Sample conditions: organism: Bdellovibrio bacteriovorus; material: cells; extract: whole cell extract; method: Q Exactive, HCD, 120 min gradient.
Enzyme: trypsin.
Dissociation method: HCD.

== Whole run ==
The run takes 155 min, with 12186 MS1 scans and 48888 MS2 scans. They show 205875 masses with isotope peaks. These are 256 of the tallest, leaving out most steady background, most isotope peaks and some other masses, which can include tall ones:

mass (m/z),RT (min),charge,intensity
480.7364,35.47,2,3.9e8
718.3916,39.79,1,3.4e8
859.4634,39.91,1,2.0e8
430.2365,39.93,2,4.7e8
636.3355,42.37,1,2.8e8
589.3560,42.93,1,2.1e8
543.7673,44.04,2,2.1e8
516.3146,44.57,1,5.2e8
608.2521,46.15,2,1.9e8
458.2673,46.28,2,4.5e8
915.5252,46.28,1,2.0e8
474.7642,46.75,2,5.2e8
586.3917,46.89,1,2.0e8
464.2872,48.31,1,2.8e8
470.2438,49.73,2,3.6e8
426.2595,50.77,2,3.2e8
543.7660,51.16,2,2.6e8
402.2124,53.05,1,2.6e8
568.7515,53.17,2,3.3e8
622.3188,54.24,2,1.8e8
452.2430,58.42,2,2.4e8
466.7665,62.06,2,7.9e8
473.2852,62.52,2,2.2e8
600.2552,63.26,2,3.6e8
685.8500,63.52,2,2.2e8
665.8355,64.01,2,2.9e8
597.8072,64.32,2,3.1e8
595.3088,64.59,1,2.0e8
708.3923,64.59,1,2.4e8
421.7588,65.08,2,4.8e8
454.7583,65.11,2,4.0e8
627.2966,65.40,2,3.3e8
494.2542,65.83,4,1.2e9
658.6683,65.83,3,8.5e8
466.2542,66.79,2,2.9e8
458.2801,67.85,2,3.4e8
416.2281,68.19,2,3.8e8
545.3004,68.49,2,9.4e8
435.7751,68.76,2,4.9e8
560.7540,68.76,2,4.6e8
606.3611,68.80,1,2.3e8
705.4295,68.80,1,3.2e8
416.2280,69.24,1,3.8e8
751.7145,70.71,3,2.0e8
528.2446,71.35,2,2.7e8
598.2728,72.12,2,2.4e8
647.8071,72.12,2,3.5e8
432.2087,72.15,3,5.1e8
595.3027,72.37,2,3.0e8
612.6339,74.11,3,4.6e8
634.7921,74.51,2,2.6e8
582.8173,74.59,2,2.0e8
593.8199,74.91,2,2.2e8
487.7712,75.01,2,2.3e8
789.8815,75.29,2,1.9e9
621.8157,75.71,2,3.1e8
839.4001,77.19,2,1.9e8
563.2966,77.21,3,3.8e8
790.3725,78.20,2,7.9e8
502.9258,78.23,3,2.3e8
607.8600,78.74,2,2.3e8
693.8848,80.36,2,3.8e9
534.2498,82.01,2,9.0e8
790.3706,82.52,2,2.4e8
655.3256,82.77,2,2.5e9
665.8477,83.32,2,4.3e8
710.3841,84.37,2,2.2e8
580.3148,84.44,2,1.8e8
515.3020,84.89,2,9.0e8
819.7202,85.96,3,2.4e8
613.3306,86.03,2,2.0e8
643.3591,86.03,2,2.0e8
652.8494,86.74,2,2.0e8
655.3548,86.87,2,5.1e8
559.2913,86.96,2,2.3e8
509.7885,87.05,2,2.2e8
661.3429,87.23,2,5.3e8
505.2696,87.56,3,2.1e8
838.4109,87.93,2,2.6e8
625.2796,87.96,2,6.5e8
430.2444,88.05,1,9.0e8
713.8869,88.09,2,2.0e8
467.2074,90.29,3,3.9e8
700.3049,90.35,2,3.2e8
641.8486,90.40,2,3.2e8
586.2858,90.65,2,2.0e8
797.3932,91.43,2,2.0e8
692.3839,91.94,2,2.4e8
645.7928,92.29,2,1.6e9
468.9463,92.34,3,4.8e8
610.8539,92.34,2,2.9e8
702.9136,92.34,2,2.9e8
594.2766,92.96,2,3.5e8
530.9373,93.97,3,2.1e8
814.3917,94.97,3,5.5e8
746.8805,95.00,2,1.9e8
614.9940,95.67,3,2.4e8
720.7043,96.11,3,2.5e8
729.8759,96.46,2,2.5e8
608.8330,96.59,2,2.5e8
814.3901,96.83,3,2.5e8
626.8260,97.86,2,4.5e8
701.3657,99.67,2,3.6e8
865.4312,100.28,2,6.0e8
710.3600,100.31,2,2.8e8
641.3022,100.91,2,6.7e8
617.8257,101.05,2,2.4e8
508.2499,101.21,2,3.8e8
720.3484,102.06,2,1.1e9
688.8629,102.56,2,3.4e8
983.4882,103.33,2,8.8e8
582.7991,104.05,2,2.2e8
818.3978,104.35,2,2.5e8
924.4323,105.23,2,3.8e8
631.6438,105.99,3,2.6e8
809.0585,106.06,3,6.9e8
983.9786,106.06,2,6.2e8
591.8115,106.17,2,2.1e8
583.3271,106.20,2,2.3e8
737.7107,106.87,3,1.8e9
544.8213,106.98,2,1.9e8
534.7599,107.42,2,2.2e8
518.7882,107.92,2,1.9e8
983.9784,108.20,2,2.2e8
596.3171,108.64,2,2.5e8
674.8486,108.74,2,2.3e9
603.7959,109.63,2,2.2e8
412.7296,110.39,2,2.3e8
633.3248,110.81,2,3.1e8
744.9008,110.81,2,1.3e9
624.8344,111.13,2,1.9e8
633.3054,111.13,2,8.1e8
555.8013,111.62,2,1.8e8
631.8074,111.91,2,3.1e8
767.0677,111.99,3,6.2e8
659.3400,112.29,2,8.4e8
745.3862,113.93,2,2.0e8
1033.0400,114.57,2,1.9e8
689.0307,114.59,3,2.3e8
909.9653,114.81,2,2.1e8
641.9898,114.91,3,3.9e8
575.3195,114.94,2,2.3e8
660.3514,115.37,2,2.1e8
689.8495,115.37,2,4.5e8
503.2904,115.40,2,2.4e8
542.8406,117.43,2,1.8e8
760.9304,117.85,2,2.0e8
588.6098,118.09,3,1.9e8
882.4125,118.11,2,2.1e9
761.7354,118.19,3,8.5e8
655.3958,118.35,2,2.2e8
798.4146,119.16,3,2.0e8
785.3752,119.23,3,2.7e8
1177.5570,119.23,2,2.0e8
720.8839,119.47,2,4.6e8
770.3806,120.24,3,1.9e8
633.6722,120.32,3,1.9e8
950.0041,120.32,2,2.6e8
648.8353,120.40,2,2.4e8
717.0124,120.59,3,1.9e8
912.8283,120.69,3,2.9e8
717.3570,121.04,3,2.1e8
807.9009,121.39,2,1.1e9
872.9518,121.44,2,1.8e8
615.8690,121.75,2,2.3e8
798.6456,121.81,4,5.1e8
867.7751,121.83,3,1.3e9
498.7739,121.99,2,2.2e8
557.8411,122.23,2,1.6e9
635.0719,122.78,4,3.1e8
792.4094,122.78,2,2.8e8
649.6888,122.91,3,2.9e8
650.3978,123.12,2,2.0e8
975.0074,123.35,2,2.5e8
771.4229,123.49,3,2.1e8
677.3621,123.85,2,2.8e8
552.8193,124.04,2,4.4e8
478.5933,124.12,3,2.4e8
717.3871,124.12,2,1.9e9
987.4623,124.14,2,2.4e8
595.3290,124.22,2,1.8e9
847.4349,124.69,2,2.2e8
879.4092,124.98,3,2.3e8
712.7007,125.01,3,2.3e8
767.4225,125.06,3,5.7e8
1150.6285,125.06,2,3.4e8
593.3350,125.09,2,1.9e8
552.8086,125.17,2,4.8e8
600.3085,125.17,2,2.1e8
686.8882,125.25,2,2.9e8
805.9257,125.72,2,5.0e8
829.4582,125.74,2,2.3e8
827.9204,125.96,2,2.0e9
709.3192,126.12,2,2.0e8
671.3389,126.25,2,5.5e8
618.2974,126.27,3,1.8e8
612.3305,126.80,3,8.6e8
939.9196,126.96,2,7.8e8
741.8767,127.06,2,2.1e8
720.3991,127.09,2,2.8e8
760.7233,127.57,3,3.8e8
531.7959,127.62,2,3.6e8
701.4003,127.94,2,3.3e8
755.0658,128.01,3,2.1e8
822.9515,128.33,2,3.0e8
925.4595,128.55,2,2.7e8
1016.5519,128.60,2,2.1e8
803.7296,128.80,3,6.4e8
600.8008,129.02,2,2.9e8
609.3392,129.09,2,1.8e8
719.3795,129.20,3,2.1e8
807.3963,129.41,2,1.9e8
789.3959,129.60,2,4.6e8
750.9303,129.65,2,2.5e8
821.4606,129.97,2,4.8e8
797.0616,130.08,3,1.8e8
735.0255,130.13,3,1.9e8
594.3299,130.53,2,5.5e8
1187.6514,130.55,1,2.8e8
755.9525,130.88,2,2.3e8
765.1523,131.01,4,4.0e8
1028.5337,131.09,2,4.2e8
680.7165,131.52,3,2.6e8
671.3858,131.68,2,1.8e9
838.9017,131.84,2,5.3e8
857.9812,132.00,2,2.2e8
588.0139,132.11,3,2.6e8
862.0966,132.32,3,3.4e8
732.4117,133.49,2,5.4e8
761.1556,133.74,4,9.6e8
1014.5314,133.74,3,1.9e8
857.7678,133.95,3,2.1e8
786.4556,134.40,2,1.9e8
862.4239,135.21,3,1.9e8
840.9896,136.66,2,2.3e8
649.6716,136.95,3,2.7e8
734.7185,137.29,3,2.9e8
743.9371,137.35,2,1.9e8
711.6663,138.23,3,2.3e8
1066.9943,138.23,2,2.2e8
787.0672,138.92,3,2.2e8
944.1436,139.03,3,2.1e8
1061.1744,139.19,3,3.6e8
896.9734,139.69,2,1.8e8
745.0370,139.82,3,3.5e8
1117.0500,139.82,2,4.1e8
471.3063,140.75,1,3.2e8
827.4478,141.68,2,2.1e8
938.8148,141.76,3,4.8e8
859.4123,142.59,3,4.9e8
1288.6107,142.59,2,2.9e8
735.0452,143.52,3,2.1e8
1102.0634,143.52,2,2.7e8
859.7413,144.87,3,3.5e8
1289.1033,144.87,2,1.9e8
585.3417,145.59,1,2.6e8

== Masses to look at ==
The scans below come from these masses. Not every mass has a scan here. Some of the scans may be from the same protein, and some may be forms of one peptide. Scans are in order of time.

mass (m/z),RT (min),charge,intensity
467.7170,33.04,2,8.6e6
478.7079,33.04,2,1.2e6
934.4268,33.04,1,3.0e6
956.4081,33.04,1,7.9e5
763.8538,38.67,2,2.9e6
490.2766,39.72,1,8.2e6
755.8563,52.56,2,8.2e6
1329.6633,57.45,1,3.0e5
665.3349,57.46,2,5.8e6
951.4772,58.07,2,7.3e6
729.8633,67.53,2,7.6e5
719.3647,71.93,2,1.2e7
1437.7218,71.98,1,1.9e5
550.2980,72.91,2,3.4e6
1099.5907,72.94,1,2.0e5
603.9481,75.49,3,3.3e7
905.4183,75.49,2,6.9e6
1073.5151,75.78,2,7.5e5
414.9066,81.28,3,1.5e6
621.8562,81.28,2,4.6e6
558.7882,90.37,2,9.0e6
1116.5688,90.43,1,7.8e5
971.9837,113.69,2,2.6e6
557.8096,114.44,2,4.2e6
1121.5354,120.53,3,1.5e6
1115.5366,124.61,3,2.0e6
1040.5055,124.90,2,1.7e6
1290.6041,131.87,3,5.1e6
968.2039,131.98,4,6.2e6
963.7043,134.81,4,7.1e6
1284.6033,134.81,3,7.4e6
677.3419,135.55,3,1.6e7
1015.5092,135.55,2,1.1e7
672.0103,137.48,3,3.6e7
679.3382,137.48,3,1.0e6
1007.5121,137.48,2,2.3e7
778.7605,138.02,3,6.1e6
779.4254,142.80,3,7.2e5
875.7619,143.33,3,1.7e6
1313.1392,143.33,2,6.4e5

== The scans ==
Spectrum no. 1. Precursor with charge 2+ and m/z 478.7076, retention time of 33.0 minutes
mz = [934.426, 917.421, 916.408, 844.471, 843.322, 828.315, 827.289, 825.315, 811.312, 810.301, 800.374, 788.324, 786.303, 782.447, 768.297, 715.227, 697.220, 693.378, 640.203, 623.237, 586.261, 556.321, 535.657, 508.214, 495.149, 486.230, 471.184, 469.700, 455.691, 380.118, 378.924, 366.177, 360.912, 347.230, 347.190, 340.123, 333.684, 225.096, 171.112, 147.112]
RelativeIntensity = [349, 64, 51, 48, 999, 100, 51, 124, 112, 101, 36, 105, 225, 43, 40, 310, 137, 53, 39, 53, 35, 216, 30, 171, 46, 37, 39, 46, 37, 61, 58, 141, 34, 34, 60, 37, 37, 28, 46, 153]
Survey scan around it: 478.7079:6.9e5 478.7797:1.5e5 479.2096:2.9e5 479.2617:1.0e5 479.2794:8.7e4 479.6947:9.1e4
Fragment assignments:
- y1, 147.112
- y4, 508.214
- y5, 623.237
- y6, 786.303
- y7, 843.322
- b2, 171.112
- b5, 586.261
- b7, 810.301
- y6-18, 768.297
- y7-18, 825.315
- p-18(2+), 469.700
- internal HS, 225.096
- internal DHS, 340.123
Proposed peptide: IGYDHSDK plus a sodium ion in place of a proton (+21.982 Da), site not determined
Confidence: 90%

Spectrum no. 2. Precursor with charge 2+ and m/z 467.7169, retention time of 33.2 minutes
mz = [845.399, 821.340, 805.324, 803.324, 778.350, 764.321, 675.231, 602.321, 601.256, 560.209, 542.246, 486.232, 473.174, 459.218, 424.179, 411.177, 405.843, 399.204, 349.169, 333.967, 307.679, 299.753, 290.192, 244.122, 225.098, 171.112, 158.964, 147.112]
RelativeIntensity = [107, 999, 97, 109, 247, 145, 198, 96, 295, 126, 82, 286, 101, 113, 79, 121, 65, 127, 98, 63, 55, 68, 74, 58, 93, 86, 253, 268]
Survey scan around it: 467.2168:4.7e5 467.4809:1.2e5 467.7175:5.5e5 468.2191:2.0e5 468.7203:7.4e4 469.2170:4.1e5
Relative to scan 1, this peptide measures about 21.98 Da lighter. Recurring here: scan 1's b2 and y1. Shifted by that mass: that scan's y4 to 486.232, y5 to 601.256, y6 to 764.321, y7 to 821.340.
Fragment assignments:
- y1, 147.112
- y3, 349.169
- y4, 486.232
- y5, 601.256
- y6, 764.321
- y7, 821.340
- y7(2+), 411.177
- b2, 171.112
- y7-18, 803.324
- internal HS, 225.098
- internal GYDH, 473.174
Proposed peptide: IGYDHSDK
Confidence: 99%

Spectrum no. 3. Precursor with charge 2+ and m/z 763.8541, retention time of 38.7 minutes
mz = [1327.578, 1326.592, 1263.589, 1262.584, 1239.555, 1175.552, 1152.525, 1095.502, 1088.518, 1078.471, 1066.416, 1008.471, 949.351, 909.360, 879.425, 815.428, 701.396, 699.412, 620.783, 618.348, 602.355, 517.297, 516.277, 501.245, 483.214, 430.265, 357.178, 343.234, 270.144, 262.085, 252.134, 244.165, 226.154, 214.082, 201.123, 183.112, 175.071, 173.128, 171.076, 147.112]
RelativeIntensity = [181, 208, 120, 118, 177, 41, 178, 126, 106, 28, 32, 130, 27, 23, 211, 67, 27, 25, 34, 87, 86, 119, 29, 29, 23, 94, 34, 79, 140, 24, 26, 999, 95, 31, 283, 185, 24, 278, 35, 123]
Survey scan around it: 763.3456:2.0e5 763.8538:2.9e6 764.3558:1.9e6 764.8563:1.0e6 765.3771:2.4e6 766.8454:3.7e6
Fragment assignments:
- y1, 147.112
- y2, 244.165
- y3, 343.234
- y4, 430.265
- y5, 517.297
- y6, 618.348
- y8, 879.425
- y9, 1008.471
- y10, 1095.502
- y11, 1152.525
- y12, 1239.555
- y13, 1326.592
- b2, 201.123
- b9, 909.360
- y2-18, 226.154
- y8-64, 815.428
- y10-17, 1078.471
- y11-64, 1088.518
- y12-64, 1175.552
- y13-64, 1262.584
- b2-18, 183.112
- b3-18, 270.144
- b4-18, 357.178
- a2, 173.128
- internal SS, 175.071
- internal NM[Oxidation], 262.085
- y13-64 iso1, 1263.589
Proposed peptide: VTSSGSENM[Oxidation]TSSVPK
Confidence: 99%

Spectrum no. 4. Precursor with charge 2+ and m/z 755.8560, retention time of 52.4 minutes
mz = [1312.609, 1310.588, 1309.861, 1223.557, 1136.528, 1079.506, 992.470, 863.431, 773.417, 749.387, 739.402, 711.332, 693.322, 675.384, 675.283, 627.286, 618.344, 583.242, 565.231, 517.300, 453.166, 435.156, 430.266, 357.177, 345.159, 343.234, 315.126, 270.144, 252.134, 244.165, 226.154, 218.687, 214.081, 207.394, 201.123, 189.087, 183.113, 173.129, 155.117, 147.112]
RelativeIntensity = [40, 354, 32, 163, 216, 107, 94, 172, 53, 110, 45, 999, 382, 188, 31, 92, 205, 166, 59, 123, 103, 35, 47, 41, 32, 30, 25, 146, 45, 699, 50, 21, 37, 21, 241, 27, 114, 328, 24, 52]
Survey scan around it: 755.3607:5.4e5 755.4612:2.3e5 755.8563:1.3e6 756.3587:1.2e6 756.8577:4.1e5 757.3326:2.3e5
Relative to scan 3, this peptide measures about 16.00 Da lighter. Recurring here: that scan's b2, y1, y2, y3, y4, y5 and y6. Moved by the same mass: that scan's y8 to 863.431, y9 to 992.470, y10 to 1079.506, y11 to 1136.528, y12 to 1223.557.
Fragment assignments:
- y1, 147.112
- y2, 244.165
- y3, 343.234
- y4, 430.266
- y5, 517.300
- y6, 618.344
- y7, 749.387
- y8, 863.431
- y9, 992.470
- y10, 1079.506
- y11, 1136.528
- y12, 1223.557
- y13, 1310.588
- b2, 201.123
- y2-18, 226.154
- b2-18, 183.113
- b3-18, 270.144
- b4-18, 357.177
- a2, 173.129
- internal TS, 189.087
Proposed peptide: VTSSGSENMTSSVPK
Confidence: 99%

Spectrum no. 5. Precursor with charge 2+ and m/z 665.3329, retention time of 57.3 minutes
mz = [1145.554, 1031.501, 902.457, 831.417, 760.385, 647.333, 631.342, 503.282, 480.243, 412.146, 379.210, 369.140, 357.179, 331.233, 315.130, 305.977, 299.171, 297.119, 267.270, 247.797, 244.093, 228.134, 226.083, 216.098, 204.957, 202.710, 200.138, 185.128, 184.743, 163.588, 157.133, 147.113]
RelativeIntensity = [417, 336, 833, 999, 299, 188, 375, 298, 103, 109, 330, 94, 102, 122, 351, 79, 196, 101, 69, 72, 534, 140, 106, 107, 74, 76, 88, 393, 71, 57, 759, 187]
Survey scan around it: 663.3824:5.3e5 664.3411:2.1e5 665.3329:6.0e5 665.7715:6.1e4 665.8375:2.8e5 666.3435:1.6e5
Fragment assignments:
- y1, 147.113
- y3, 331.233
- y5, 503.282
- y6, 631.342
- y7, 760.385
- y8, 831.417
- y9, 902.457
- y10, 1031.501
- y11, 1145.554
- b2, 185.128
- b3, 299.171
- y2-18, 200.138
- a2, 157.133
- internal NE-28, 216.098
- internal NE-18, 226.083
- internal LN, 228.134
- internal NE, 244.093
- internal NEA-18, 297.119
- internal NEA, 315.130
- internal LNE, 357.179
Proposed peptide: ALNEAAEQGDLAK
Confidence: 99%

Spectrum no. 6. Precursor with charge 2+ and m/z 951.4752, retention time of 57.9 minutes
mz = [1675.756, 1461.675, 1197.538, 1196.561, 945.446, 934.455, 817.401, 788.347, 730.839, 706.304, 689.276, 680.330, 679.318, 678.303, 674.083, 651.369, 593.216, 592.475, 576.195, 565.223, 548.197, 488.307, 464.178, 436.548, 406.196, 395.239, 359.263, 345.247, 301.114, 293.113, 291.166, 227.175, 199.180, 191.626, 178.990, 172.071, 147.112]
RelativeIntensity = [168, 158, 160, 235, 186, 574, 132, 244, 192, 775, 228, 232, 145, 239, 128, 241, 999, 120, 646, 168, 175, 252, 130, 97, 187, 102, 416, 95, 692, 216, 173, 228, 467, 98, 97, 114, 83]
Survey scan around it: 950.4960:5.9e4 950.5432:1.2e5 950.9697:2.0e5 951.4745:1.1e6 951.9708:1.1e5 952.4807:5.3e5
Fragment assignments:
- y1, 147.112
- y3, 291.166
- y8, 680.330
- y9, 817.401
- y11, 945.446
- y14, 1196.561
- y16(2+), 730.839
- y17(2+), 788.347
- b2, 227.175
- a2, 199.180
- internal GGG, 172.071
Proposed peptide: IIVDTYGGHGAHGGGAFSGK picked at isotope +1
Confidence: 90%

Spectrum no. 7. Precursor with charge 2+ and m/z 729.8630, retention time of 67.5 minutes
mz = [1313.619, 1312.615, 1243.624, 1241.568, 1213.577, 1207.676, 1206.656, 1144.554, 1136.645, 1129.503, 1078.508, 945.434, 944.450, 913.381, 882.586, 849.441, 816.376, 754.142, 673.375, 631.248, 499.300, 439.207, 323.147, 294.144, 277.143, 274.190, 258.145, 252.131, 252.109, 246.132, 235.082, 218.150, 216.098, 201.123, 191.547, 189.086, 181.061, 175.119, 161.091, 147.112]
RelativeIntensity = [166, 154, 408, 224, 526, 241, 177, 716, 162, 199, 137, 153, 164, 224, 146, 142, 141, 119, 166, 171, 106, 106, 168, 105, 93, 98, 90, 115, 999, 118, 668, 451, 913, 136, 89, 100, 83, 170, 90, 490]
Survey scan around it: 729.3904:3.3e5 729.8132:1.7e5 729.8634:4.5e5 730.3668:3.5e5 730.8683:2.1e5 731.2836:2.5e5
Fragment assignments:
- y1, 147.112
- y2, 218.150
- y7, 816.376
- y8, 944.450
- y10, 1144.554
- y11, 1243.624
- b2, 216.098
- b11, 1241.568
- b12, 1312.615
- y2-17, 201.123
- a11, 1213.577
- b12 iso1, 1313.619
Proposed peptide: SQVTVQYENGIAK with a sodium ion in place of a proton (+21.982 Da); the site is not settled
Confidence: 90%

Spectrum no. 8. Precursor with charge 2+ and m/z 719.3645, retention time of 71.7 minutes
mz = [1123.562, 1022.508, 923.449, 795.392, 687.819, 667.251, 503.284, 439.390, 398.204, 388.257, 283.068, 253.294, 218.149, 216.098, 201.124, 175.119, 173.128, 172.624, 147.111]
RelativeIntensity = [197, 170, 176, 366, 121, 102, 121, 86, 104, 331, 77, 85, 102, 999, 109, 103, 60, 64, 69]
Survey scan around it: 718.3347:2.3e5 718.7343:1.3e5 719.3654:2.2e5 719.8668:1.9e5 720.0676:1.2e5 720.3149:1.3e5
Relative to scan 7, the neutral mass is about 21.00 Da lighter. Shared peaks include that scan's b2, y1 and y2. Shifted by that mass: that scan's y7 to 795.392, y8 to 923.449, y10 to 1123.562.
Fragment assignments:
- y1, 147.111
- y2, 218.149
- y4, 388.257
- y5, 503.284
- y7, 795.392
- y7(2+), 398.204
- y8, 923.449
- y9, 1022.508
- y10, 1123.562
- b2, 216.098
- y2-17, 201.124
Proposed peptide: SQVTVQYEN[Deamidated]GIAK
Confidence: 99%

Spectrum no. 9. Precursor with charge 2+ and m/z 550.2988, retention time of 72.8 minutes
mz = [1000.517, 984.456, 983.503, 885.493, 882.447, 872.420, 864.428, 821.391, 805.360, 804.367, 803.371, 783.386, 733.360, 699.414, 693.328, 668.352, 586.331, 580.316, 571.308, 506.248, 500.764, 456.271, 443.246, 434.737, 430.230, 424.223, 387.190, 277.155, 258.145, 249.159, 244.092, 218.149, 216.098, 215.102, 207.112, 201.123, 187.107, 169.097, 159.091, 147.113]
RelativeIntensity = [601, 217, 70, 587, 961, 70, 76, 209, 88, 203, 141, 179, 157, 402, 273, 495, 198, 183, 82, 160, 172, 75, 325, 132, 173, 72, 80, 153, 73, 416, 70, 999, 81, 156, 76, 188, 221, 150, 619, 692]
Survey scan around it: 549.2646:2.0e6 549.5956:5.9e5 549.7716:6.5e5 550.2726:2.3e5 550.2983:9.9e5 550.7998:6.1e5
Fragment assignments:
- y1, 147.113
- y2, 218.149
- y4, 430.230
- y5, 586.331
- y6, 699.414
- y7, 885.493
- y7(2+), 443.246
- y8, 1000.517
- y8(2+), 500.764
- b2, 215.102
- b7, 882.447
- y2-17, 201.123
- y7-17(2+), 434.737
- b7-18, 864.428
- a2, 187.107
- internal WLR, 456.271
- imm W, 159.091
Proposed peptide: VDWLRPDAK
Confidence: 99%

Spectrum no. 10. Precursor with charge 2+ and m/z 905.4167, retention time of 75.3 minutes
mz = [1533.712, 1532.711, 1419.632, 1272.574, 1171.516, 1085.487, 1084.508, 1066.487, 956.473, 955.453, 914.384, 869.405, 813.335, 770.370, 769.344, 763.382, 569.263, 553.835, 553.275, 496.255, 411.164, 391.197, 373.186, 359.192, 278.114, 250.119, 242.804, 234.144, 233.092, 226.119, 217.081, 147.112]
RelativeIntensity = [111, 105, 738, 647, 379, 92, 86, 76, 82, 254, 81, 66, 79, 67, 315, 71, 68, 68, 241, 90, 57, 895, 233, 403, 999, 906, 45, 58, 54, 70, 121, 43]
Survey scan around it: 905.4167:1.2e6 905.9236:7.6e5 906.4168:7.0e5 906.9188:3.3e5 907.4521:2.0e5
Fragment assignments:
- y1, 147.112
- y3, 359.192
- y4, 496.255
- y5, 553.275
- y7, 769.344
- y9, 955.453
- y10, 1084.508
- y11, 1171.516
- y12, 1272.574
- y13, 1419.632
- y14, 1532.711
- b2, 278.114
- b3, 391.197
- y10-18, 1066.487
- b3-18, 373.186
- a2, 250.119
- internal SE, 217.081
- internal SEGH, 411.164
- y14 iso1, 1533.712
Proposed peptide: NYLFTSESVSEGHPDK
Confidence: 99%

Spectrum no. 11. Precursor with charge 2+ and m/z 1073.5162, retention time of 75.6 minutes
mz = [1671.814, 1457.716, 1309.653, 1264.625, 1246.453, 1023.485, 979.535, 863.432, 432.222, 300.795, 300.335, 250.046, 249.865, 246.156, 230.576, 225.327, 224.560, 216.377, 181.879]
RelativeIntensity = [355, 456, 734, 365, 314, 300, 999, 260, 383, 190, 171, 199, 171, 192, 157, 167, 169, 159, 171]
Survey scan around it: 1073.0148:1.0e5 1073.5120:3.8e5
Fragment assignments: -
Proposed peptide: no confident match

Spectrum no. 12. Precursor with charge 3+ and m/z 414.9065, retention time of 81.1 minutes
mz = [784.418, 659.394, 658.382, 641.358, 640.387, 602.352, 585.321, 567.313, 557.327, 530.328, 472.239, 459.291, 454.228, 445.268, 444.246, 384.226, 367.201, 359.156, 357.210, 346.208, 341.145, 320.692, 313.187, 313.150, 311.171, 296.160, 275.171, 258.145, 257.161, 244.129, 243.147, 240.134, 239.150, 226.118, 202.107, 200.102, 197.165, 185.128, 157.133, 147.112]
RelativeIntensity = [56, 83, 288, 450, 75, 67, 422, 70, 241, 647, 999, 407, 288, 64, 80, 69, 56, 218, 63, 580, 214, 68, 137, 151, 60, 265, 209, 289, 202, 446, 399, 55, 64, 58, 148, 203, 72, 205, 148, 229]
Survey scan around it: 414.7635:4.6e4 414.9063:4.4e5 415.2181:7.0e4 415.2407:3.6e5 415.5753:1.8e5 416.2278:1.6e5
Fragment assignments:
- y1, 147.112
- y2, 275.171
- y3, 346.208
- y4, 459.291
- y5, 530.328
- y6, 658.382
- b2, 244.129
- b3, 359.156
- b4, 472.239
- b5, 585.321
- b7, 784.418
- y2-18, 257.161
- y2-17, 258.145
- y6-17, 641.358
- b2-18, 226.118
- b3-18, 341.145
- b4-18, 454.228
- b5-18, 567.313
- a4, 444.246
- a5, 557.327
- internal AL-28, 157.133
- internal AL, 185.128
- internal QA, 200.102
- internal IQA, 313.187
- internal QALA, 384.226
Proposed peptide: KDDLIQALAQK
Confidence: 99%

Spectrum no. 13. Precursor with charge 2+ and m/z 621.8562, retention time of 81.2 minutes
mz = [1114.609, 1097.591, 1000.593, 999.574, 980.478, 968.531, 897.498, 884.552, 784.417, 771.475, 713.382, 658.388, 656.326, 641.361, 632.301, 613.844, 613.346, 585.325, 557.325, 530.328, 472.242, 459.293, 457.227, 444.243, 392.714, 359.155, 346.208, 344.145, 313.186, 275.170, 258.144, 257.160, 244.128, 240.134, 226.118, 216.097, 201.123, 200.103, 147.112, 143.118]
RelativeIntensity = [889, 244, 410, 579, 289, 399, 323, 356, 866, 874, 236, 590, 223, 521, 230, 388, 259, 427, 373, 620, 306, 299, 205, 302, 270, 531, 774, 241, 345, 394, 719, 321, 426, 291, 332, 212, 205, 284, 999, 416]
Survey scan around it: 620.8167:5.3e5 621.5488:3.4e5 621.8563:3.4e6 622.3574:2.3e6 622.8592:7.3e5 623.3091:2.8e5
Same neutral mass as scan 12, at another charge and at about the same time. Recurring here: that scan's b5, b7, y1, y2, y3, y4, y5 and y6.
Fragment assignments:
- y1, 147.112
- y2, 275.170
- y3, 346.208
- y4, 459.293
- y5, 530.328
- y6, 658.388
- y7, 771.475
- y8, 884.552
- y9, 999.574
- y10, 1114.609
- b2, 244.128
- b3, 359.155
- b4, 472.242
- b5, 585.325
- b6, 713.382
- b7, 784.417
- b7(2+), 392.714
- b8, 897.498
- b9, 968.531
- y2-18, 257.160
- y2-17, 258.144
- y6-17, 641.361
- y10-17, 1097.591
- b2-18, 226.118
- a4, 444.243
- a5, 557.325
- p-17(2+), 613.346
- internal QA, 200.103
- internal IQA, 313.186
- internal DDL, 344.145
- internal DDLI, 457.227
- p-17(2+) iso1, 613.844
Proposed peptide: KDDLIQALAQK
Confidence: 99%

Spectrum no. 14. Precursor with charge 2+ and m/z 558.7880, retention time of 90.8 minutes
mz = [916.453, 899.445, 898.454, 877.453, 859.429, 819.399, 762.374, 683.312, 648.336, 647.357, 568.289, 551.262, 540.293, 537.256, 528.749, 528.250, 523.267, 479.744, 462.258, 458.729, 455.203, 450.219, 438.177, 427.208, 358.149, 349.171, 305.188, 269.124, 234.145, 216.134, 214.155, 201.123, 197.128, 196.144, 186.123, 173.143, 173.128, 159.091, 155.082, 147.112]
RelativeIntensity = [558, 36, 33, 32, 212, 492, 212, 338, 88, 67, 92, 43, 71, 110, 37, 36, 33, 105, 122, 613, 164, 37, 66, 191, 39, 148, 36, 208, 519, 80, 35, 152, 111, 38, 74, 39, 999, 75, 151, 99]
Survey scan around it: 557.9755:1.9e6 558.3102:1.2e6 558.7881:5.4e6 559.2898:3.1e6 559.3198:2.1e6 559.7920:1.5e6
Fragment assignments:
- y1, 147.112
- y2, 234.145
- y3, 349.171
- y4, 462.258
- y5, 648.336
- y6, 762.374
- y7, 819.399
- y8, 916.453
- y8(2+), 458.729
- b2, 201.123
- y2-18, 216.134
- y8-17(2+), 450.219
- a2, 173.128
- internal PG, 155.082
- internal PGN, 269.124
- internal GNW, 358.149
- internal PGNW, 455.203
- internal PGNWI, 568.289
- internal PGNWID, 683.312
- imm W, 159.091
Proposed peptide: SIPGNWIDSK
Confidence: 99%

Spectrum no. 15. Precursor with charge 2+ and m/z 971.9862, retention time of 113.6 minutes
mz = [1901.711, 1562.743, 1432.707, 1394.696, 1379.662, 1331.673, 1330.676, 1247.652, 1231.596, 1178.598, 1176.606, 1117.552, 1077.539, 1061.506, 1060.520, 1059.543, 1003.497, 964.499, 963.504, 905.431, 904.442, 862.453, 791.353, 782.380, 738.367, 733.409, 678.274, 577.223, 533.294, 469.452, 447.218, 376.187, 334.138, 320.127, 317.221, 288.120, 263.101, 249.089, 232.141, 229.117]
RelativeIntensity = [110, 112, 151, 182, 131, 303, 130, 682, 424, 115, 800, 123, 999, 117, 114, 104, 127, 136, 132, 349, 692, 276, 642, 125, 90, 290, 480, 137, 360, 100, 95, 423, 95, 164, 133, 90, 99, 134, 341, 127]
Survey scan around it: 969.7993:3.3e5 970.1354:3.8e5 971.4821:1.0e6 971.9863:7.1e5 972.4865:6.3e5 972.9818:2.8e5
Fragment assignments: -
Proposed peptide: not identified

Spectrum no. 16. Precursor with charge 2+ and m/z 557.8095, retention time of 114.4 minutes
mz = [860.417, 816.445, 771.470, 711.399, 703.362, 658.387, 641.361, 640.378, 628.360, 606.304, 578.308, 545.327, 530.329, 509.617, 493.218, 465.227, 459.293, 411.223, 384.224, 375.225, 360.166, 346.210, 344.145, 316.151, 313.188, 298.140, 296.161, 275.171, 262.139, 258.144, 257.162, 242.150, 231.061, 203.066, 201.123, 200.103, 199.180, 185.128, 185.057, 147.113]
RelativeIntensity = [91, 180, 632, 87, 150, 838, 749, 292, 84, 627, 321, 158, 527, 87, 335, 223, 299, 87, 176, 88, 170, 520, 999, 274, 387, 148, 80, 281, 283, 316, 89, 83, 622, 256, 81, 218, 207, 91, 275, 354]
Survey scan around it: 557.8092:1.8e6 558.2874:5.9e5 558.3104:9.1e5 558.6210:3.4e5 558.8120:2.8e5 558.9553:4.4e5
Compared with scan 12, this peptide measures about 128.09 Da lighter. The peaks in common include scan 12's y1, y2, y3, y4, y5 and y6. Moved by the same mass: scan 12's b3 to 231.061 (b2 here), b4 to 344.145 (b3 here).
Fragment assignments:
- y1, 147.113
- y2, 275.171
- y3, 346.210
- y4, 459.293
- y5, 530.329
- y6, 658.387
- y7, 771.470
- b2, 231.061
- b3, 344.145
- y2-18, 257.162
- y2-17, 258.144
- y6-17, 641.361
- a2, 203.066
- a3, 316.151
- internal AL, 185.128
- internal QA, 200.103
- internal IQ, 242.150
- internal IQA, 313.188
- internal QALA, 384.224
Proposed peptide: DDLIQALAQK
Confidence: 99%

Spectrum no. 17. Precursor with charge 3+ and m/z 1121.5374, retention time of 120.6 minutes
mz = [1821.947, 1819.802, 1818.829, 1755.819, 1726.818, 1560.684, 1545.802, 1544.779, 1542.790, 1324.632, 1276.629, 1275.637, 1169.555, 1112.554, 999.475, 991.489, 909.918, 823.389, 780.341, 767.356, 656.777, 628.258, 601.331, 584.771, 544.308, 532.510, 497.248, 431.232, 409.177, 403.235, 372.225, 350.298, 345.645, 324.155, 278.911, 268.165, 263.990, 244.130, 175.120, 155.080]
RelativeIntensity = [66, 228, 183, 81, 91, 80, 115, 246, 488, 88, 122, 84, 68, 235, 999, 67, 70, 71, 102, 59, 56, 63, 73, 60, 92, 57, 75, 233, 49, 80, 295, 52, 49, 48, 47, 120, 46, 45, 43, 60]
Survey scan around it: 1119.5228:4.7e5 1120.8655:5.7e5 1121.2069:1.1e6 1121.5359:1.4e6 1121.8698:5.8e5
Fragment assignments:
- y3, 372.225
- y6, 601.331
- y10, 999.475
- y11, 1112.554
- y12, 1275.637
- y15, 1542.790
- b4, 497.248
- b10(2+), 584.771
- b15, 1818.829
- b15(2+), 909.918
- b13-17(2+), 780.341
- internal PG, 155.080
- internal PGL, 268.165
- internal PGLY, 431.232
Proposed peptide: NEPRPIEANM[Oxidation]C[Carbamidomethyl]FTIEPGLYIPADDASAPQK picked at isotope +2
Confidence: 90%

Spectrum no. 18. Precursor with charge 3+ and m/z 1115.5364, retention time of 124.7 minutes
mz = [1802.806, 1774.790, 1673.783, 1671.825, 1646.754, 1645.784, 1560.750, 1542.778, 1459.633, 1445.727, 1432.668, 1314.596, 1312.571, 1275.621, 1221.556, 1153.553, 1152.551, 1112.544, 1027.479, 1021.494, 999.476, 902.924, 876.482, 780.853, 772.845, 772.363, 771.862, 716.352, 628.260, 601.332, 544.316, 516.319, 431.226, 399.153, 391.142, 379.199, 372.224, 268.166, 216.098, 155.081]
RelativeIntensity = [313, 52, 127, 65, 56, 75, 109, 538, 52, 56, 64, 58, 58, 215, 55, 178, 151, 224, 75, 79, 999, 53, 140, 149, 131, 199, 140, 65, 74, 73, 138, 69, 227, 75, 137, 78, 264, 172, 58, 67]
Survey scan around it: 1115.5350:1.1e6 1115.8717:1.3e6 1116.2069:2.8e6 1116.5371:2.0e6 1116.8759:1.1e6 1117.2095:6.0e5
Fragment assignments:
- y3, 372.224
- y6, 601.332
- y7, 716.352
- y10, 999.476
- y11, 1112.544
- y12, 1275.621
- y14, 1445.727
- y15, 1542.778
- y16, 1671.825
- b9, 1021.494
- b10, 1152.551
- b11, 1312.571
- b12, 1459.633
- b13(2+), 780.853
- b14, 1673.783
- b15, 1802.806
- y21-18(2+), 1153.553
- a2, 216.098
- a14, 1645.784
- internal PG, 155.081
- internal PGL, 268.166
- internal PADD, 399.153
- internal PGLY, 431.226
- internal PGLYI, 544.316
Proposed peptide: NEPRPIEANMC[Carbamidomethyl]FTIEPGLYIPADDASAPQK
Confidence: 90%

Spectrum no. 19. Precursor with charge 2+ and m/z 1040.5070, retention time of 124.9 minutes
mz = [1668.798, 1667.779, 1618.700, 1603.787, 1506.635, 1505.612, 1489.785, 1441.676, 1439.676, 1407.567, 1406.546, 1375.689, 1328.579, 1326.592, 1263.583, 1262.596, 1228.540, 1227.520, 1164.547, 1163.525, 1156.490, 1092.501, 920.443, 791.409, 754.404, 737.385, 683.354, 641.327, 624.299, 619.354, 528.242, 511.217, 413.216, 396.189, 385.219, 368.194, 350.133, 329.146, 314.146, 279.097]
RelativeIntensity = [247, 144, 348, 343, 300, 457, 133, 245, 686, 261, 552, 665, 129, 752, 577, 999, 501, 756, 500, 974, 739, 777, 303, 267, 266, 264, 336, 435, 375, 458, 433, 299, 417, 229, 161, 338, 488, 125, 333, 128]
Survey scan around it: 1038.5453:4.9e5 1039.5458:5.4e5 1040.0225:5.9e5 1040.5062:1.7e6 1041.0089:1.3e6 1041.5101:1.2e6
Fragment assignments:
- y5, 683.354
- y10, 1156.490
- y11, 1227.520
- y12, 1326.592
- y13, 1439.676
- y15, 1667.779
- b4, 314.146
- b5, 413.216
- b6, 528.242
- b7, 641.327
- b8, 754.404
- y5-64, 619.354
- y8-64, 920.443
- y11-64, 1163.525
- y12-64, 1262.596
- y13-64, 1375.689
- y15-64, 1603.787
- b5-17, 396.189
- b6-17, 511.217
- b7-17, 624.299
- b8-17, 737.385
- a5, 385.219
- internal NVD, 329.146
Proposed peptide: AGANVDIIVAGDEGDTLFM[Oxidation]R
Confidence: 90%

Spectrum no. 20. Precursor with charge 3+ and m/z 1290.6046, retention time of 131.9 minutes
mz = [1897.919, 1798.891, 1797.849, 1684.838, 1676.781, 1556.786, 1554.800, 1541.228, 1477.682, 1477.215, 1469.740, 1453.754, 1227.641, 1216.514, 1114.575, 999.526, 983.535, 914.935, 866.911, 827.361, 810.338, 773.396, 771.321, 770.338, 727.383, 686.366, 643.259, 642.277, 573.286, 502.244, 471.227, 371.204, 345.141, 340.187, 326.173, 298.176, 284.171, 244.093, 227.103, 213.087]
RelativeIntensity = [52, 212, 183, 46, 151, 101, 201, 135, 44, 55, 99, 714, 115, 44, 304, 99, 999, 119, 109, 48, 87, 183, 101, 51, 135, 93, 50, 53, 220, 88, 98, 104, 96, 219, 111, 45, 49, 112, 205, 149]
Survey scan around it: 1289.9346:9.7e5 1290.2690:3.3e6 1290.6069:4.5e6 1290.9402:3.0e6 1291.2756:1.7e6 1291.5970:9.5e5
Fragment assignments:
- y2, 284.171
- y3, 371.204
- y4, 502.244
- y5, 573.286
- y6, 686.366
- y7, 773.396
- y9, 983.535
- y10, 1114.575
- y11, 1227.641
- y13, 1453.754
- y13(2+), 727.383
- y14, 1554.800
- y16, 1798.891
- y17, 1897.919
- y27(2+), 1477.215
- y29(2+), 1541.228
- b12, 1216.514
- b2-18, 213.087
- b3-18, 326.173
- b6-18, 642.277
- b6-17, 643.259
- b7-18, 770.338
- b7-17, 771.321
- b8-18, 827.361
- internal PE, 227.103
- internal DQ, 244.093
- internal PLS, 298.176
- internal PEL, 340.187
- internal PELM, 471.227
Proposed peptide: ETLSDNQGAGDQGLM[Oxidation]FGYAVN[Deamidated]ETPELMPLSIAMSHK picked at isotope +1
Confidence: 70%
Other possibilities: ETLSDNQGAGDQGLM[Oxidation]FGYAVNETPELMPLSIAMSHK picked at isotope +2 [15%]

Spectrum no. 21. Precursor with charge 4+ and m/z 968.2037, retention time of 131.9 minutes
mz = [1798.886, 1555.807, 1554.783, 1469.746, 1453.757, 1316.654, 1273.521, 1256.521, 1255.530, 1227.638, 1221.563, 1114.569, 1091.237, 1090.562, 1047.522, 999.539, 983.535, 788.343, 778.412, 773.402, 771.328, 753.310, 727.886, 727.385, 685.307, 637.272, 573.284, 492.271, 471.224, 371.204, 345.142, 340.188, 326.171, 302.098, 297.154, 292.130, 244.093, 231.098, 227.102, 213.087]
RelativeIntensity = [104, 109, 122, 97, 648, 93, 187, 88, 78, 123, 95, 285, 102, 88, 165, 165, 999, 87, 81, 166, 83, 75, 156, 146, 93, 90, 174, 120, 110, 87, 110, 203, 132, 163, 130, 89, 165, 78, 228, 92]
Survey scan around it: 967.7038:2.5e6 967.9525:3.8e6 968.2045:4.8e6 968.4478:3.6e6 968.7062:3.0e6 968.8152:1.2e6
Fragment assignments:
- y3, 371.204
- y5, 573.284
- y7, 773.402
- y9, 983.535
- y9(2+), 492.271
- y10, 1114.569
- y11, 1227.638
- y13, 1453.757
- y13(2+), 727.385
- y14, 1554.783
- b2, 231.098
- b7, 788.343
- b13, 1273.521
- b2-18, 213.087
- b3-18, 326.171
- b7-17, 771.328
- b13-18, 1255.530
- b13-17, 1256.521
- internal PE, 227.102
- internal DQ, 244.093
- internal GYA, 292.130
- internal PEL, 340.188
- internal NET, 345.142
- internal PELM, 471.224
- y13(2+) iso1, 727.886
Proposed peptide: ETLSDNQGAGDQGLM[Oxidation]FGYAVNETPELMPLSIAMSHK picked at isotope +2
Confidence: 80%
Other possibilities: ETLSDNQGAGDQGLM[Oxidation]FGYAVN[Deamidated]ETPELMPLSIAMSHK picked at isotope +1 [5%]

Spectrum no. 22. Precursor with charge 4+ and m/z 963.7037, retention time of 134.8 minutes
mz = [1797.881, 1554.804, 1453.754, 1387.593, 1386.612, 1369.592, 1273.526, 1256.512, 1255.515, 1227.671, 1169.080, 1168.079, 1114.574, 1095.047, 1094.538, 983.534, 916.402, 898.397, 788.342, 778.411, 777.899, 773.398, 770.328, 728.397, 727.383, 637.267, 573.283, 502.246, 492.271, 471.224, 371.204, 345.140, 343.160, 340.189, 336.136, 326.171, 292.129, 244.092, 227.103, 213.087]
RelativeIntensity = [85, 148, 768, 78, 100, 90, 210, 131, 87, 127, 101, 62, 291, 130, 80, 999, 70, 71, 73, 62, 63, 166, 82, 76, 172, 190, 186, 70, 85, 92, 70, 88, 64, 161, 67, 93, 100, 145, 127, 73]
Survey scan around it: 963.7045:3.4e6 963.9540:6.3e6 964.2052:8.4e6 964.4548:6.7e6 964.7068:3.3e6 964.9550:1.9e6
Fragment assignments:
- y3, 371.204
- y4, 502.246
- y5, 573.283
- y7, 773.398
- y9, 983.534
- y9(2+), 492.271
- y10, 1114.574
- y11, 1227.671
- y13, 1453.754
- y13(2+), 727.383
- y14, 1554.804
- y14(2+), 777.899
- y16, 1797.881
- y20(2+), 1094.538
- y21(2+), 1168.079
- b7, 788.342
- b9, 916.402
- b13, 1273.526
- b14, 1386.612
- b2-18, 213.087
- b3-18, 326.171
- b7-18, 770.328
- b9-18, 898.397
- b13-18, 1255.515
- b13-17, 1256.512
- b14-17, 1369.592
- internal PE, 227.103
- internal DQ, 244.092
- internal GYA, 292.129
- internal MFG, 336.136
- internal PEL, 340.189
- internal VNE, 343.160
- internal NET, 345.140
- internal PELM, 471.224
- y20(2+) iso1, 1095.047
Proposed peptide: ETLSDNQGAGDQGLMFGYAVNETPELMPLSIAMSHK
Confidence: 90%

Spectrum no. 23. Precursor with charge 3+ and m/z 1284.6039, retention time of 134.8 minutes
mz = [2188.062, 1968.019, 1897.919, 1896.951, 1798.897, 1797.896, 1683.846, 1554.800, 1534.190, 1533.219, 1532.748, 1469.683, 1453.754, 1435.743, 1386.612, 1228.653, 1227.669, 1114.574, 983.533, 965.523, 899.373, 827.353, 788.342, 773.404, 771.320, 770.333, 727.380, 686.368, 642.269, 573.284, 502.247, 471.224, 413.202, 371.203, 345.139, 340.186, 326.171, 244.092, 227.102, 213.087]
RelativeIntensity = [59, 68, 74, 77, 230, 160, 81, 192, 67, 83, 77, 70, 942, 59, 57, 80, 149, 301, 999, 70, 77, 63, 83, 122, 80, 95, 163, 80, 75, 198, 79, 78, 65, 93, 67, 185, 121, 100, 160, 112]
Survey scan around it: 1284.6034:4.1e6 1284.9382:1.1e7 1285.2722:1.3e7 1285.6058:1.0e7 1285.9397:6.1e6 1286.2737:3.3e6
Same neutral mass as scan 22, in a different charge state and at about the same time. The peaks in common include scan 22's y7, y9, y10, y11, y13, y13(2+), y14 and y16.
Fragment assignments:
- y3, 371.203
- y4, 502.247
- y5, 573.284
- y6, 686.368
- y7, 773.404
- y9, 983.533
- y10, 1114.574
- y11, 1227.669
- y13, 1453.754
- y13(2+), 727.380
- y14, 1554.800
- y15, 1683.846
- y16, 1797.896
- y17, 1896.951
- y18, 1968.019
- y20, 2188.062
- y29(2+), 1532.748
- b7, 788.342
- b14, 1386.612
- y9-18, 965.523
- y13-18, 1435.743
- b2-18, 213.087
- b3-18, 326.171
- b4-18, 413.202
- b6-18, 642.269
- b7-18, 770.333
- b7-17, 771.320
- b8-18, 827.353
- b9-17, 899.373
- internal PE, 227.102
- internal DQ, 244.092
- internal PEL, 340.186
- internal NET, 345.139
- internal PELM, 471.224
- y16 iso1, 1798.897
Proposed peptide: ETLSDNQGAGDQGLMFGYAVNETPELMPLSIAMSHK
Confidence: 90%

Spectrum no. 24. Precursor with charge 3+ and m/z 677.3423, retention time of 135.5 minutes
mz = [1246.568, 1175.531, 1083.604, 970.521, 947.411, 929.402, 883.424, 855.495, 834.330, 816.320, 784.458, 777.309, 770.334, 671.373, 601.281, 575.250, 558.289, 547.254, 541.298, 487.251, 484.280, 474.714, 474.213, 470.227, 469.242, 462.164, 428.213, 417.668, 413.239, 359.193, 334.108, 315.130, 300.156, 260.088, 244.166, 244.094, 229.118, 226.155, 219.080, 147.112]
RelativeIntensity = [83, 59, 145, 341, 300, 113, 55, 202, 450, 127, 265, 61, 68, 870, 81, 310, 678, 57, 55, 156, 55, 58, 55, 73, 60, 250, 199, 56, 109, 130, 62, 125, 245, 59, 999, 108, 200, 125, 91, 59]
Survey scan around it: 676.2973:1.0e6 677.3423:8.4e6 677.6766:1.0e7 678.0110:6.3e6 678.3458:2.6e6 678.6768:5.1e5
Fragment assignments:
- y1, 147.112
- y2, 244.166
- y3, 359.193
- y4, 487.251
- y5, 558.289
- y6, 671.373
- y7, 784.458
- y8, 855.495
- y9, 970.521
- y10, 1083.604
- b2, 219.080
- b3, 334.108
- b4, 462.164
- b5, 575.250
- b7, 777.309
- b8, 834.330
- b9, 947.411
- b11, 1175.531
- b12, 1246.568
- y2-18, 226.155
- y4-18, 469.242
- y4-17, 470.227
- b8-64, 770.334
- b8-18, 816.320
- b9-18, 929.402
- a5, 547.254
- internal LD, 229.118
- internal DQ, 244.094
- internal SDG, 260.088
- internal LDA, 300.156
- internal ADQ, 315.130
- internal ILDA, 413.239
- internal ADQI, 428.213
Proposed peptide: M[Oxidation]ADQISDGILDAILAQDPK
Confidence: 99%

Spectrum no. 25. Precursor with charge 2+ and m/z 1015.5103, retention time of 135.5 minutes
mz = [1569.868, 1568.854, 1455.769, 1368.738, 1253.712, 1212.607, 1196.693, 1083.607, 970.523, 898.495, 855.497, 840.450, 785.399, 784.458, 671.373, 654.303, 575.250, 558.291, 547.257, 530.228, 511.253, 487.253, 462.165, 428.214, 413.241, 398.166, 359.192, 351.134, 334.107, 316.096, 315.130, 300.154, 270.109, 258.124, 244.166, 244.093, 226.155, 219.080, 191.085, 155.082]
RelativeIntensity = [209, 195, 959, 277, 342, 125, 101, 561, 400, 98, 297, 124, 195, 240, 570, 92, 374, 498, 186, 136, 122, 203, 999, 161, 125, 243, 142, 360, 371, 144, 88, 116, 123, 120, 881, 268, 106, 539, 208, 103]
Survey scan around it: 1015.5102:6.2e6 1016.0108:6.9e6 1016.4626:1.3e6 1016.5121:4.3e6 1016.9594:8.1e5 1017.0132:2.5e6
The same neutral mass as scan 24, in a different charge state and at about the same time. Shared peaks include scan 24's y3, y4, y5, y6, y7, y8, y9 and y10.
Fragment assignments:
- y2, 244.166
- y3, 359.192
- y4, 487.253
- y5, 558.291
- y6, 671.373
- y7, 784.458
- y8, 855.497
- y9, 970.523
- y10, 1083.607
- y11, 1196.693
- y12, 1253.712
- y13, 1368.738
- y14, 1455.769
- y15, 1568.854
- b2, 219.080
- b3, 334.107
- b4, 462.165
- b5, 575.250
- y2-18, 226.155
- y16-17(2+), 840.450
- b2-64, 155.082
- b3-64, 270.109
- b3-18, 316.096
- b4-64, 398.166
- b5-64, 511.253
- a2, 191.085
- a5, 547.257
- internal DQ, 244.093
- internal LDA, 300.154
- internal ADQ, 315.130
- internal ILDA, 413.241
- internal ADQI, 428.214
- y15 iso1, 1569.868
Proposed peptide: M[Oxidation]ADQISDGILDAILAQDPK
Confidence: 99%

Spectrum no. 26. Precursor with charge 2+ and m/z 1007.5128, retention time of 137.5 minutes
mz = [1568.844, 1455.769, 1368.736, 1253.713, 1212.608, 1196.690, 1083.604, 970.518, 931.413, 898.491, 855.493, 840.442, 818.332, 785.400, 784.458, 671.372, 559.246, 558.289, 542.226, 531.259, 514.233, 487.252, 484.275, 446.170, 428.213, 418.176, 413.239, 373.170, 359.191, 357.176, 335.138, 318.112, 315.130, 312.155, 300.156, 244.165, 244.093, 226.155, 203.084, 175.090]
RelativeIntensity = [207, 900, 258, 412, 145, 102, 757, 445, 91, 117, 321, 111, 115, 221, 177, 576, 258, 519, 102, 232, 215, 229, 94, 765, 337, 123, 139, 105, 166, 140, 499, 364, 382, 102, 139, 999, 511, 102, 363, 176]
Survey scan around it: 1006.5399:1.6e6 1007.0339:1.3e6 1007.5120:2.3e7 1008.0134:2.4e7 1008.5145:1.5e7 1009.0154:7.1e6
Relative to scan 24, the neutral mass is about 15.99 Da lighter. The peaks in common include scan 24's y3, y4, y5, y6, y7, y8, y9 and y10. Moved by the same mass: that scan's b2 to 203.084, b3 to 318.112, b4 to 446.170, b8 to 818.332, b9 to 931.413.
Fragment assignments:
- y2, 244.165
- y3, 359.191
- y4, 487.252
- y5, 558.289
- y6, 671.372
- y7, 784.458
- y8, 855.493
- y9, 970.518
- y10, 1083.604
- y11, 1196.690
- y12, 1253.713
- y13, 1368.736
- y14, 1455.769
- y15, 1568.844
- b2, 203.084
- b3, 318.112
- b4, 446.170
- b8, 818.332
- b9, 931.413
- y2-18, 226.155
- y16-17(2+), 840.442
- b5-17, 542.226
- a2, 175.090
- a4, 418.176
- internal DQ, 244.093
- internal LDA, 300.156
- internal ADQ, 315.130
- internal DQI, 357.176
- internal ISDG, 373.170
- internal ILDA, 413.239
- internal ADQI, 428.213
Proposed peptide: MADQISDGILDAILAQDPK
Confidence: 99%

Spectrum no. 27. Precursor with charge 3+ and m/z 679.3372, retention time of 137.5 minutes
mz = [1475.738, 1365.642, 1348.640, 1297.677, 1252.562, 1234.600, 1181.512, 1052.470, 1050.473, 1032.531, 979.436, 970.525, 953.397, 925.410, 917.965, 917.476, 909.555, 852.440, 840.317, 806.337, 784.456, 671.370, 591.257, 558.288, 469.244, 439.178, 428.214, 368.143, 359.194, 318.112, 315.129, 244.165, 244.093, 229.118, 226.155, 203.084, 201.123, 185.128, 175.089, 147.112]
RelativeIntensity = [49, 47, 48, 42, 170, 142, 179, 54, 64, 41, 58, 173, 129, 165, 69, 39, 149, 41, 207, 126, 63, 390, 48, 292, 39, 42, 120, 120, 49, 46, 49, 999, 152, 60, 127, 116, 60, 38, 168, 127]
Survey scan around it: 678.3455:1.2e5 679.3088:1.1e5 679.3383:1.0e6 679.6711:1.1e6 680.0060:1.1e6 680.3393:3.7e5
Relative to scan 26, this peptide measures about 21.98 Da heavier. Shared peaks include scan 26's b2, b3, y2, y3, y5, y6, y7 and y9. Moved by the same mass: scan 26's b8 to 840.317, b9 to 953.397.
Fragment assignments:
- y1, 147.112
- y2, 244.165
- y3, 359.194
- y5, 558.288
- y6, 671.370
- y7, 784.456
- y9, 970.525
- y17(2+), 917.476
- b2, 203.084
- b3, 318.112
- b8, 840.317
- b9, 953.397
- b11, 1181.512
- b12, 1252.562
- b13, 1365.642
- y2-18, 226.155
- y4-18, 469.244
- a2, 175.089
- a9, 925.410
- internal AI, 185.128
- internal IS, 201.123
- internal LD, 229.118
- internal DQ, 244.093
- internal ADQ, 315.129
- internal ADQI, 428.214
Proposed peptide: MADQISDGILDAILAQDPK + a sodium ion in place of a proton (+21.982 Da) (site open)
Confidence: 90%

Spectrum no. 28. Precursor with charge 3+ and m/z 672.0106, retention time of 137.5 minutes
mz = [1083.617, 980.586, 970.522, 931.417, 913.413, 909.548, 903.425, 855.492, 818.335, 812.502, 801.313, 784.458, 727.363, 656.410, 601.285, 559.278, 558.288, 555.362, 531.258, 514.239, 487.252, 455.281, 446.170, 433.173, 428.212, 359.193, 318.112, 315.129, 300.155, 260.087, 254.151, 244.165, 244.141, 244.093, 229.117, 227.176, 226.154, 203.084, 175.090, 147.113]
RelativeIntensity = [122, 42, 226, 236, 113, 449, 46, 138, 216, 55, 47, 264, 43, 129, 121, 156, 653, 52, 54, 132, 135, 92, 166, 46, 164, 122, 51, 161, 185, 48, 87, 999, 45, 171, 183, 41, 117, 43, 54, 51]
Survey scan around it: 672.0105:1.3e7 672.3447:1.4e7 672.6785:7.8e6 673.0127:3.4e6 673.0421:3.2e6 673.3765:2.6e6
Same neutral mass as scan 26, at another charge and at about the same time. Recurring here: scan 26's b9, y2, y3, y4, y5, y7, y8 and y9.
Fragment assignments:
- y1, 147.113
- y2, 244.165
- y3, 359.193
- y4, 487.252
- y5, 558.288
- y7, 784.458
- y8, 855.492
- y9, 970.522
- b2, 203.084
- b3, 318.112
- b4, 446.170
- b8, 818.335
- b9, 931.417
- y2-18, 226.154
- b8-17, 801.313
- b9-18, 913.413
- a2, 175.090
- a9, 903.425
- internal IL, 227.176
- internal LD, 229.117
- internal DQ, 244.093
- internal SDG, 260.087
- internal LDA, 300.155
- internal ADQ, 315.129
- internal ADQI, 428.212
Proposed peptide: MADQISDGILDAILAQDPK
Confidence: 99%

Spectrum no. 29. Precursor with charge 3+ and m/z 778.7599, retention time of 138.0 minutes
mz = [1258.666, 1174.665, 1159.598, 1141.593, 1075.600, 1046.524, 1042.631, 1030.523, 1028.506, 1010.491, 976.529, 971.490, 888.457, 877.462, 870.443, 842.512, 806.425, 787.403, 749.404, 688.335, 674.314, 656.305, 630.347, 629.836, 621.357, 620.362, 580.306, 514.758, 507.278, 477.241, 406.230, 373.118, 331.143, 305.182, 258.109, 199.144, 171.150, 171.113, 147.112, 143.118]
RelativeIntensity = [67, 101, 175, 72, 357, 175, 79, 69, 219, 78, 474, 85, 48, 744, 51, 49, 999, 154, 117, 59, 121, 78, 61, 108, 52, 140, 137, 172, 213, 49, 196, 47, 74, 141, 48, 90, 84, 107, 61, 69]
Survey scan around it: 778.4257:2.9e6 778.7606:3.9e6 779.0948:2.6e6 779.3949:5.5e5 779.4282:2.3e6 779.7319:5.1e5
Fragment assignments:
- y1, 147.112
- y3, 305.182
- y4, 406.230
- y5, 507.278
- y6, 620.362
- y7, 749.404
- y8, 806.425
- y9, 877.462
- y10, 976.529
- y11, 1075.600
- y12, 1174.665
- b2, 171.113
- b3, 331.143
- b6, 674.314
- b7, 787.403
- b8, 888.457
- b10, 1046.524
- b11, 1159.598
- b12, 1258.666
- b6-18, 656.305
- b8-18, 870.443
- b9-18, 971.490
- b10-18, 1028.506
- b11-18, 1141.593
- a2, 143.118
- internal VV-28, 171.150
- internal VV, 199.144
- internal AGE, 258.109
Proposed peptide: VAC[Carbamidomethyl]ETLLTTGLVVVAGEITTSAK picked at isotope +1
Confidence: 99%

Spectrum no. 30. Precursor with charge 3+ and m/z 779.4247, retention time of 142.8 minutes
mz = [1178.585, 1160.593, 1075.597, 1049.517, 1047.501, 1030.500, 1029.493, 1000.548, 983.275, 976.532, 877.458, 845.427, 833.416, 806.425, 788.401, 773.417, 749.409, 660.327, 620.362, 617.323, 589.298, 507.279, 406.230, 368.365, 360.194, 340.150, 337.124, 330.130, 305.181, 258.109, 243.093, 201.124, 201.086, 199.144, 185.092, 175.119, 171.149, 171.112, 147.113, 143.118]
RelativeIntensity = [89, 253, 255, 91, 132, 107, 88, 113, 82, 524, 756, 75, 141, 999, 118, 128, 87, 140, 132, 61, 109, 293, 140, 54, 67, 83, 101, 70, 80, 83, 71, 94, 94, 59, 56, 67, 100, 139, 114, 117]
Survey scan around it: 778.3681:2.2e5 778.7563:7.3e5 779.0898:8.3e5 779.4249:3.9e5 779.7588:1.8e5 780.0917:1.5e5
Fragment assignments: -
Proposed peptide: no reliable match

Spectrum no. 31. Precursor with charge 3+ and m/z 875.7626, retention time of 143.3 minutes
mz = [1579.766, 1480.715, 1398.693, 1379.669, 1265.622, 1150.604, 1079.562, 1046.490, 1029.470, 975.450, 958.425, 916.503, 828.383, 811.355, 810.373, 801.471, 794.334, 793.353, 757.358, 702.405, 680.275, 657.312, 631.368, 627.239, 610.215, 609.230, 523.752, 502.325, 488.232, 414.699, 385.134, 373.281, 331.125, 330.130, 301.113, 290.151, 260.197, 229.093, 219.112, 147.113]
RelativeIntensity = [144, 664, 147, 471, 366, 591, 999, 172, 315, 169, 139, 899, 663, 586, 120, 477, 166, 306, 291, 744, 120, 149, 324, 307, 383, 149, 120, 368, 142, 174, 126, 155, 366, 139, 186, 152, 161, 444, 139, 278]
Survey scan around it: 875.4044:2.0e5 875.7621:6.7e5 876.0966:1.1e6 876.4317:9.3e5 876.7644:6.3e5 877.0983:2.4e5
Fragment assignments:
- y1, 147.113
- y2, 260.197
- y3, 373.281
- y4, 502.325
- y5, 631.368
- y6, 702.405
- y7, 801.471
- y8, 916.503
- y9, 1079.562
- y10, 1150.604
- y11, 1265.622
- y12, 1379.669
- y13, 1480.715
- y14, 1579.766
- b2, 229.093
- b9, 828.383
- b10, 975.450
- b11, 1046.490
- b7-17, 627.239
- b9-18, 810.373
- b9-17, 811.355
- b10-17, 958.425
- b11-17, 1029.470
- internal AF, 219.112
- internal AFA, 290.151
- internal NDA, 301.113
- internal AEE, 330.130
- internal TND, 331.125
Proposed peptide: NNGGETALAFAVTNDAYDVAEELIK
Confidence: 99%

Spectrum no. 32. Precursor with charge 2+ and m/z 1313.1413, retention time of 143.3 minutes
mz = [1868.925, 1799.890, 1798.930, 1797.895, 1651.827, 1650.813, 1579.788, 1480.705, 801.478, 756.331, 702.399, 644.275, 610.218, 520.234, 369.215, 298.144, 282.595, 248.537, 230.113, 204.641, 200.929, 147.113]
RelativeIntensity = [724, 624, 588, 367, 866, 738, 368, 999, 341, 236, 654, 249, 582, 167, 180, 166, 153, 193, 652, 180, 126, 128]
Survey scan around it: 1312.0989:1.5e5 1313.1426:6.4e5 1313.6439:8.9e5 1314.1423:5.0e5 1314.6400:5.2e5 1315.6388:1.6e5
Same neutral mass as scan 31, in a different charge state and at about the same time. The peaks in common include that scan's y1, y6, y7, y13 and y14.
Fragment assignments:
- y1, 147.113
- y6, 702.399
- y7, 801.478
- y13, 1480.705
- y14, 1579.788
- y15, 1650.813
- y16, 1797.895
- y17, 1868.925
- b7, 644.275
- y15 iso1, 1651.827
Proposed peptide: NNGGETALAFAVTNDAYDVAEELIK
Confidence: 90%

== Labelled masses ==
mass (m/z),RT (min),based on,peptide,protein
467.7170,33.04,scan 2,IGYDHSDK,metK
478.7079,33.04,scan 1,"IGYDHSDK and a sodium ion in place of a proton (+21.982 Da), position not fixed by the fragments",metK
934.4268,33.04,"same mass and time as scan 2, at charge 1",IGYDHSDK,metK
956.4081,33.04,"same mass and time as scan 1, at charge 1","IGYDHSDK plus a sodium ion in place of a proton (+21.982 Da), site not determined",metK
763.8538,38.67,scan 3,VTSSGSENM[Oxidation]TSSVPK,pepP
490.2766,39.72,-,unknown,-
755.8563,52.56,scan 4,VTSSGSENMTSSVPK,pepP
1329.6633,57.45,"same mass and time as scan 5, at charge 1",ALNEAAEQGDLAK,Uncharacterized protein (Q6MHS9)
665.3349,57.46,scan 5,ALNEAAEQGDLAK,Uncharacterized protein (Q6MHS9)
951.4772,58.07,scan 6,IIVDTYGGHGAHGGGAFSGK picked at isotope +1,metK
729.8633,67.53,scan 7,SQVTVQYENGIAK with a sodium ion in place of a proton (+21.982 Da); the site is not settled,metK
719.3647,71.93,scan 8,SQVTVQYEN[Deamidated]GIAK,metK
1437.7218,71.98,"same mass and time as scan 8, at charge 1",SQVTVQYEN[Deamidated]GIAK,metK
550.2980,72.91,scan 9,VDWLRPDAK,metK
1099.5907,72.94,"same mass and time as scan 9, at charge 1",VDWLRPDAK,metK
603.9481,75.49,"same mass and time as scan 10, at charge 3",NYLFTSESVSEGHPDK,metK
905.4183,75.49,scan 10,NYLFTSESVSEGHPDK,metK
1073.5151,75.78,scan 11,unknown,-
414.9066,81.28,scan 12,KDDLIQALAQK,pepP
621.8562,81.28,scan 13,KDDLIQALAQK,pepP
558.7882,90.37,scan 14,SIPGNWIDSK,metK
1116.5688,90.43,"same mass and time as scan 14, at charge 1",SIPGNWIDSK,metK
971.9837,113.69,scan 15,unknown,-
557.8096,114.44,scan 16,DDLIQALAQK,pepP
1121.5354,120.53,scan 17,NEPRPIEANM[Oxidation]C[Carbamidomethyl]FTIEPGLYIPADDASAPQK picked at isotope +2,pepP
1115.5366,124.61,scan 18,NEPRPIEANMC[Carbamidomethyl]FTIEPGLYIPADDASAPQK,pepP
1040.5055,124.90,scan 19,AGANVDIIVAGDEGDTLFM[Oxidation]R,Uncharacterized protein (Q6MHS9)
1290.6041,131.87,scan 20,ETLSDNQGAGDQGLM[Oxidation]FGYAVN[Deamidated]ETPELMPLSIAMSHK picked at isotope +1 (uncertain),metK
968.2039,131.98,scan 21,ETLSDNQGAGDQGLM[Oxidation]FGYAVNETPELMPLSIAMSHK picked at isotope +2 (uncertain),metK
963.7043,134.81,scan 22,ETLSDNQGAGDQGLMFGYAVNETPELMPLSIAMSHK,metK
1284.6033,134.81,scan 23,ETLSDNQGAGDQGLMFGYAVNETPELMPLSIAMSHK,metK
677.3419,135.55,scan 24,M[Oxidation]ADQISDGILDAILAQDPK,metK
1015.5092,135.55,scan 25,M[Oxidation]ADQISDGILDAILAQDPK,metK
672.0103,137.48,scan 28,MADQISDGILDAILAQDPK,metK
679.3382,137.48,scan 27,MADQISDGILDAILAQDPK + a sodium ion in place of a proton (+21.982 Da) (site open),metK
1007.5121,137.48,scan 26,MADQISDGILDAILAQDPK,metK
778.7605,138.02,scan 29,VAC[Carbamidomethyl]ETLLTTGLVVVAGEITTSAK picked at isotope +1,metK
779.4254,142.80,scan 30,unknown,-
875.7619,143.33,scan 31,NNGGETALAFAVTNDAYDVAEELIK,Uncharacterized protein (Q6MHS9)
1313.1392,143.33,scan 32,NNGGETALAFAVTNDAYDVAEELIK,Uncharacterized protein (Q6MHS9)

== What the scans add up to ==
- Scans 1, 2, 6, 7, 8, 9, 10, 14, 20, 21, 22, 23, 24, 25, 26, 27, 28 and 29: 9 peptides of S-adenosylmethionine synthase (metK, Q6MPK2). These scans cover residues 3-37, 40-62, 76-83, 109-144, 158-179, 211-220 and 247-266 of its 387 residues.
- Scans 3, 4, 12, 13, 16, 17 and 18: 4 peptides of Xaa-Pro aminopeptidase (pepP, Q6MR92). These scans cover residues 336-346, 371-400 and 414-428 of its 440 residues.
- Scans 5, 19, 31 and 32: 3 peptides of Uncharacterized protein (Bd3460, Q6MHS9). These scans cover residues 32-44 and 93-137 of its 220 residues.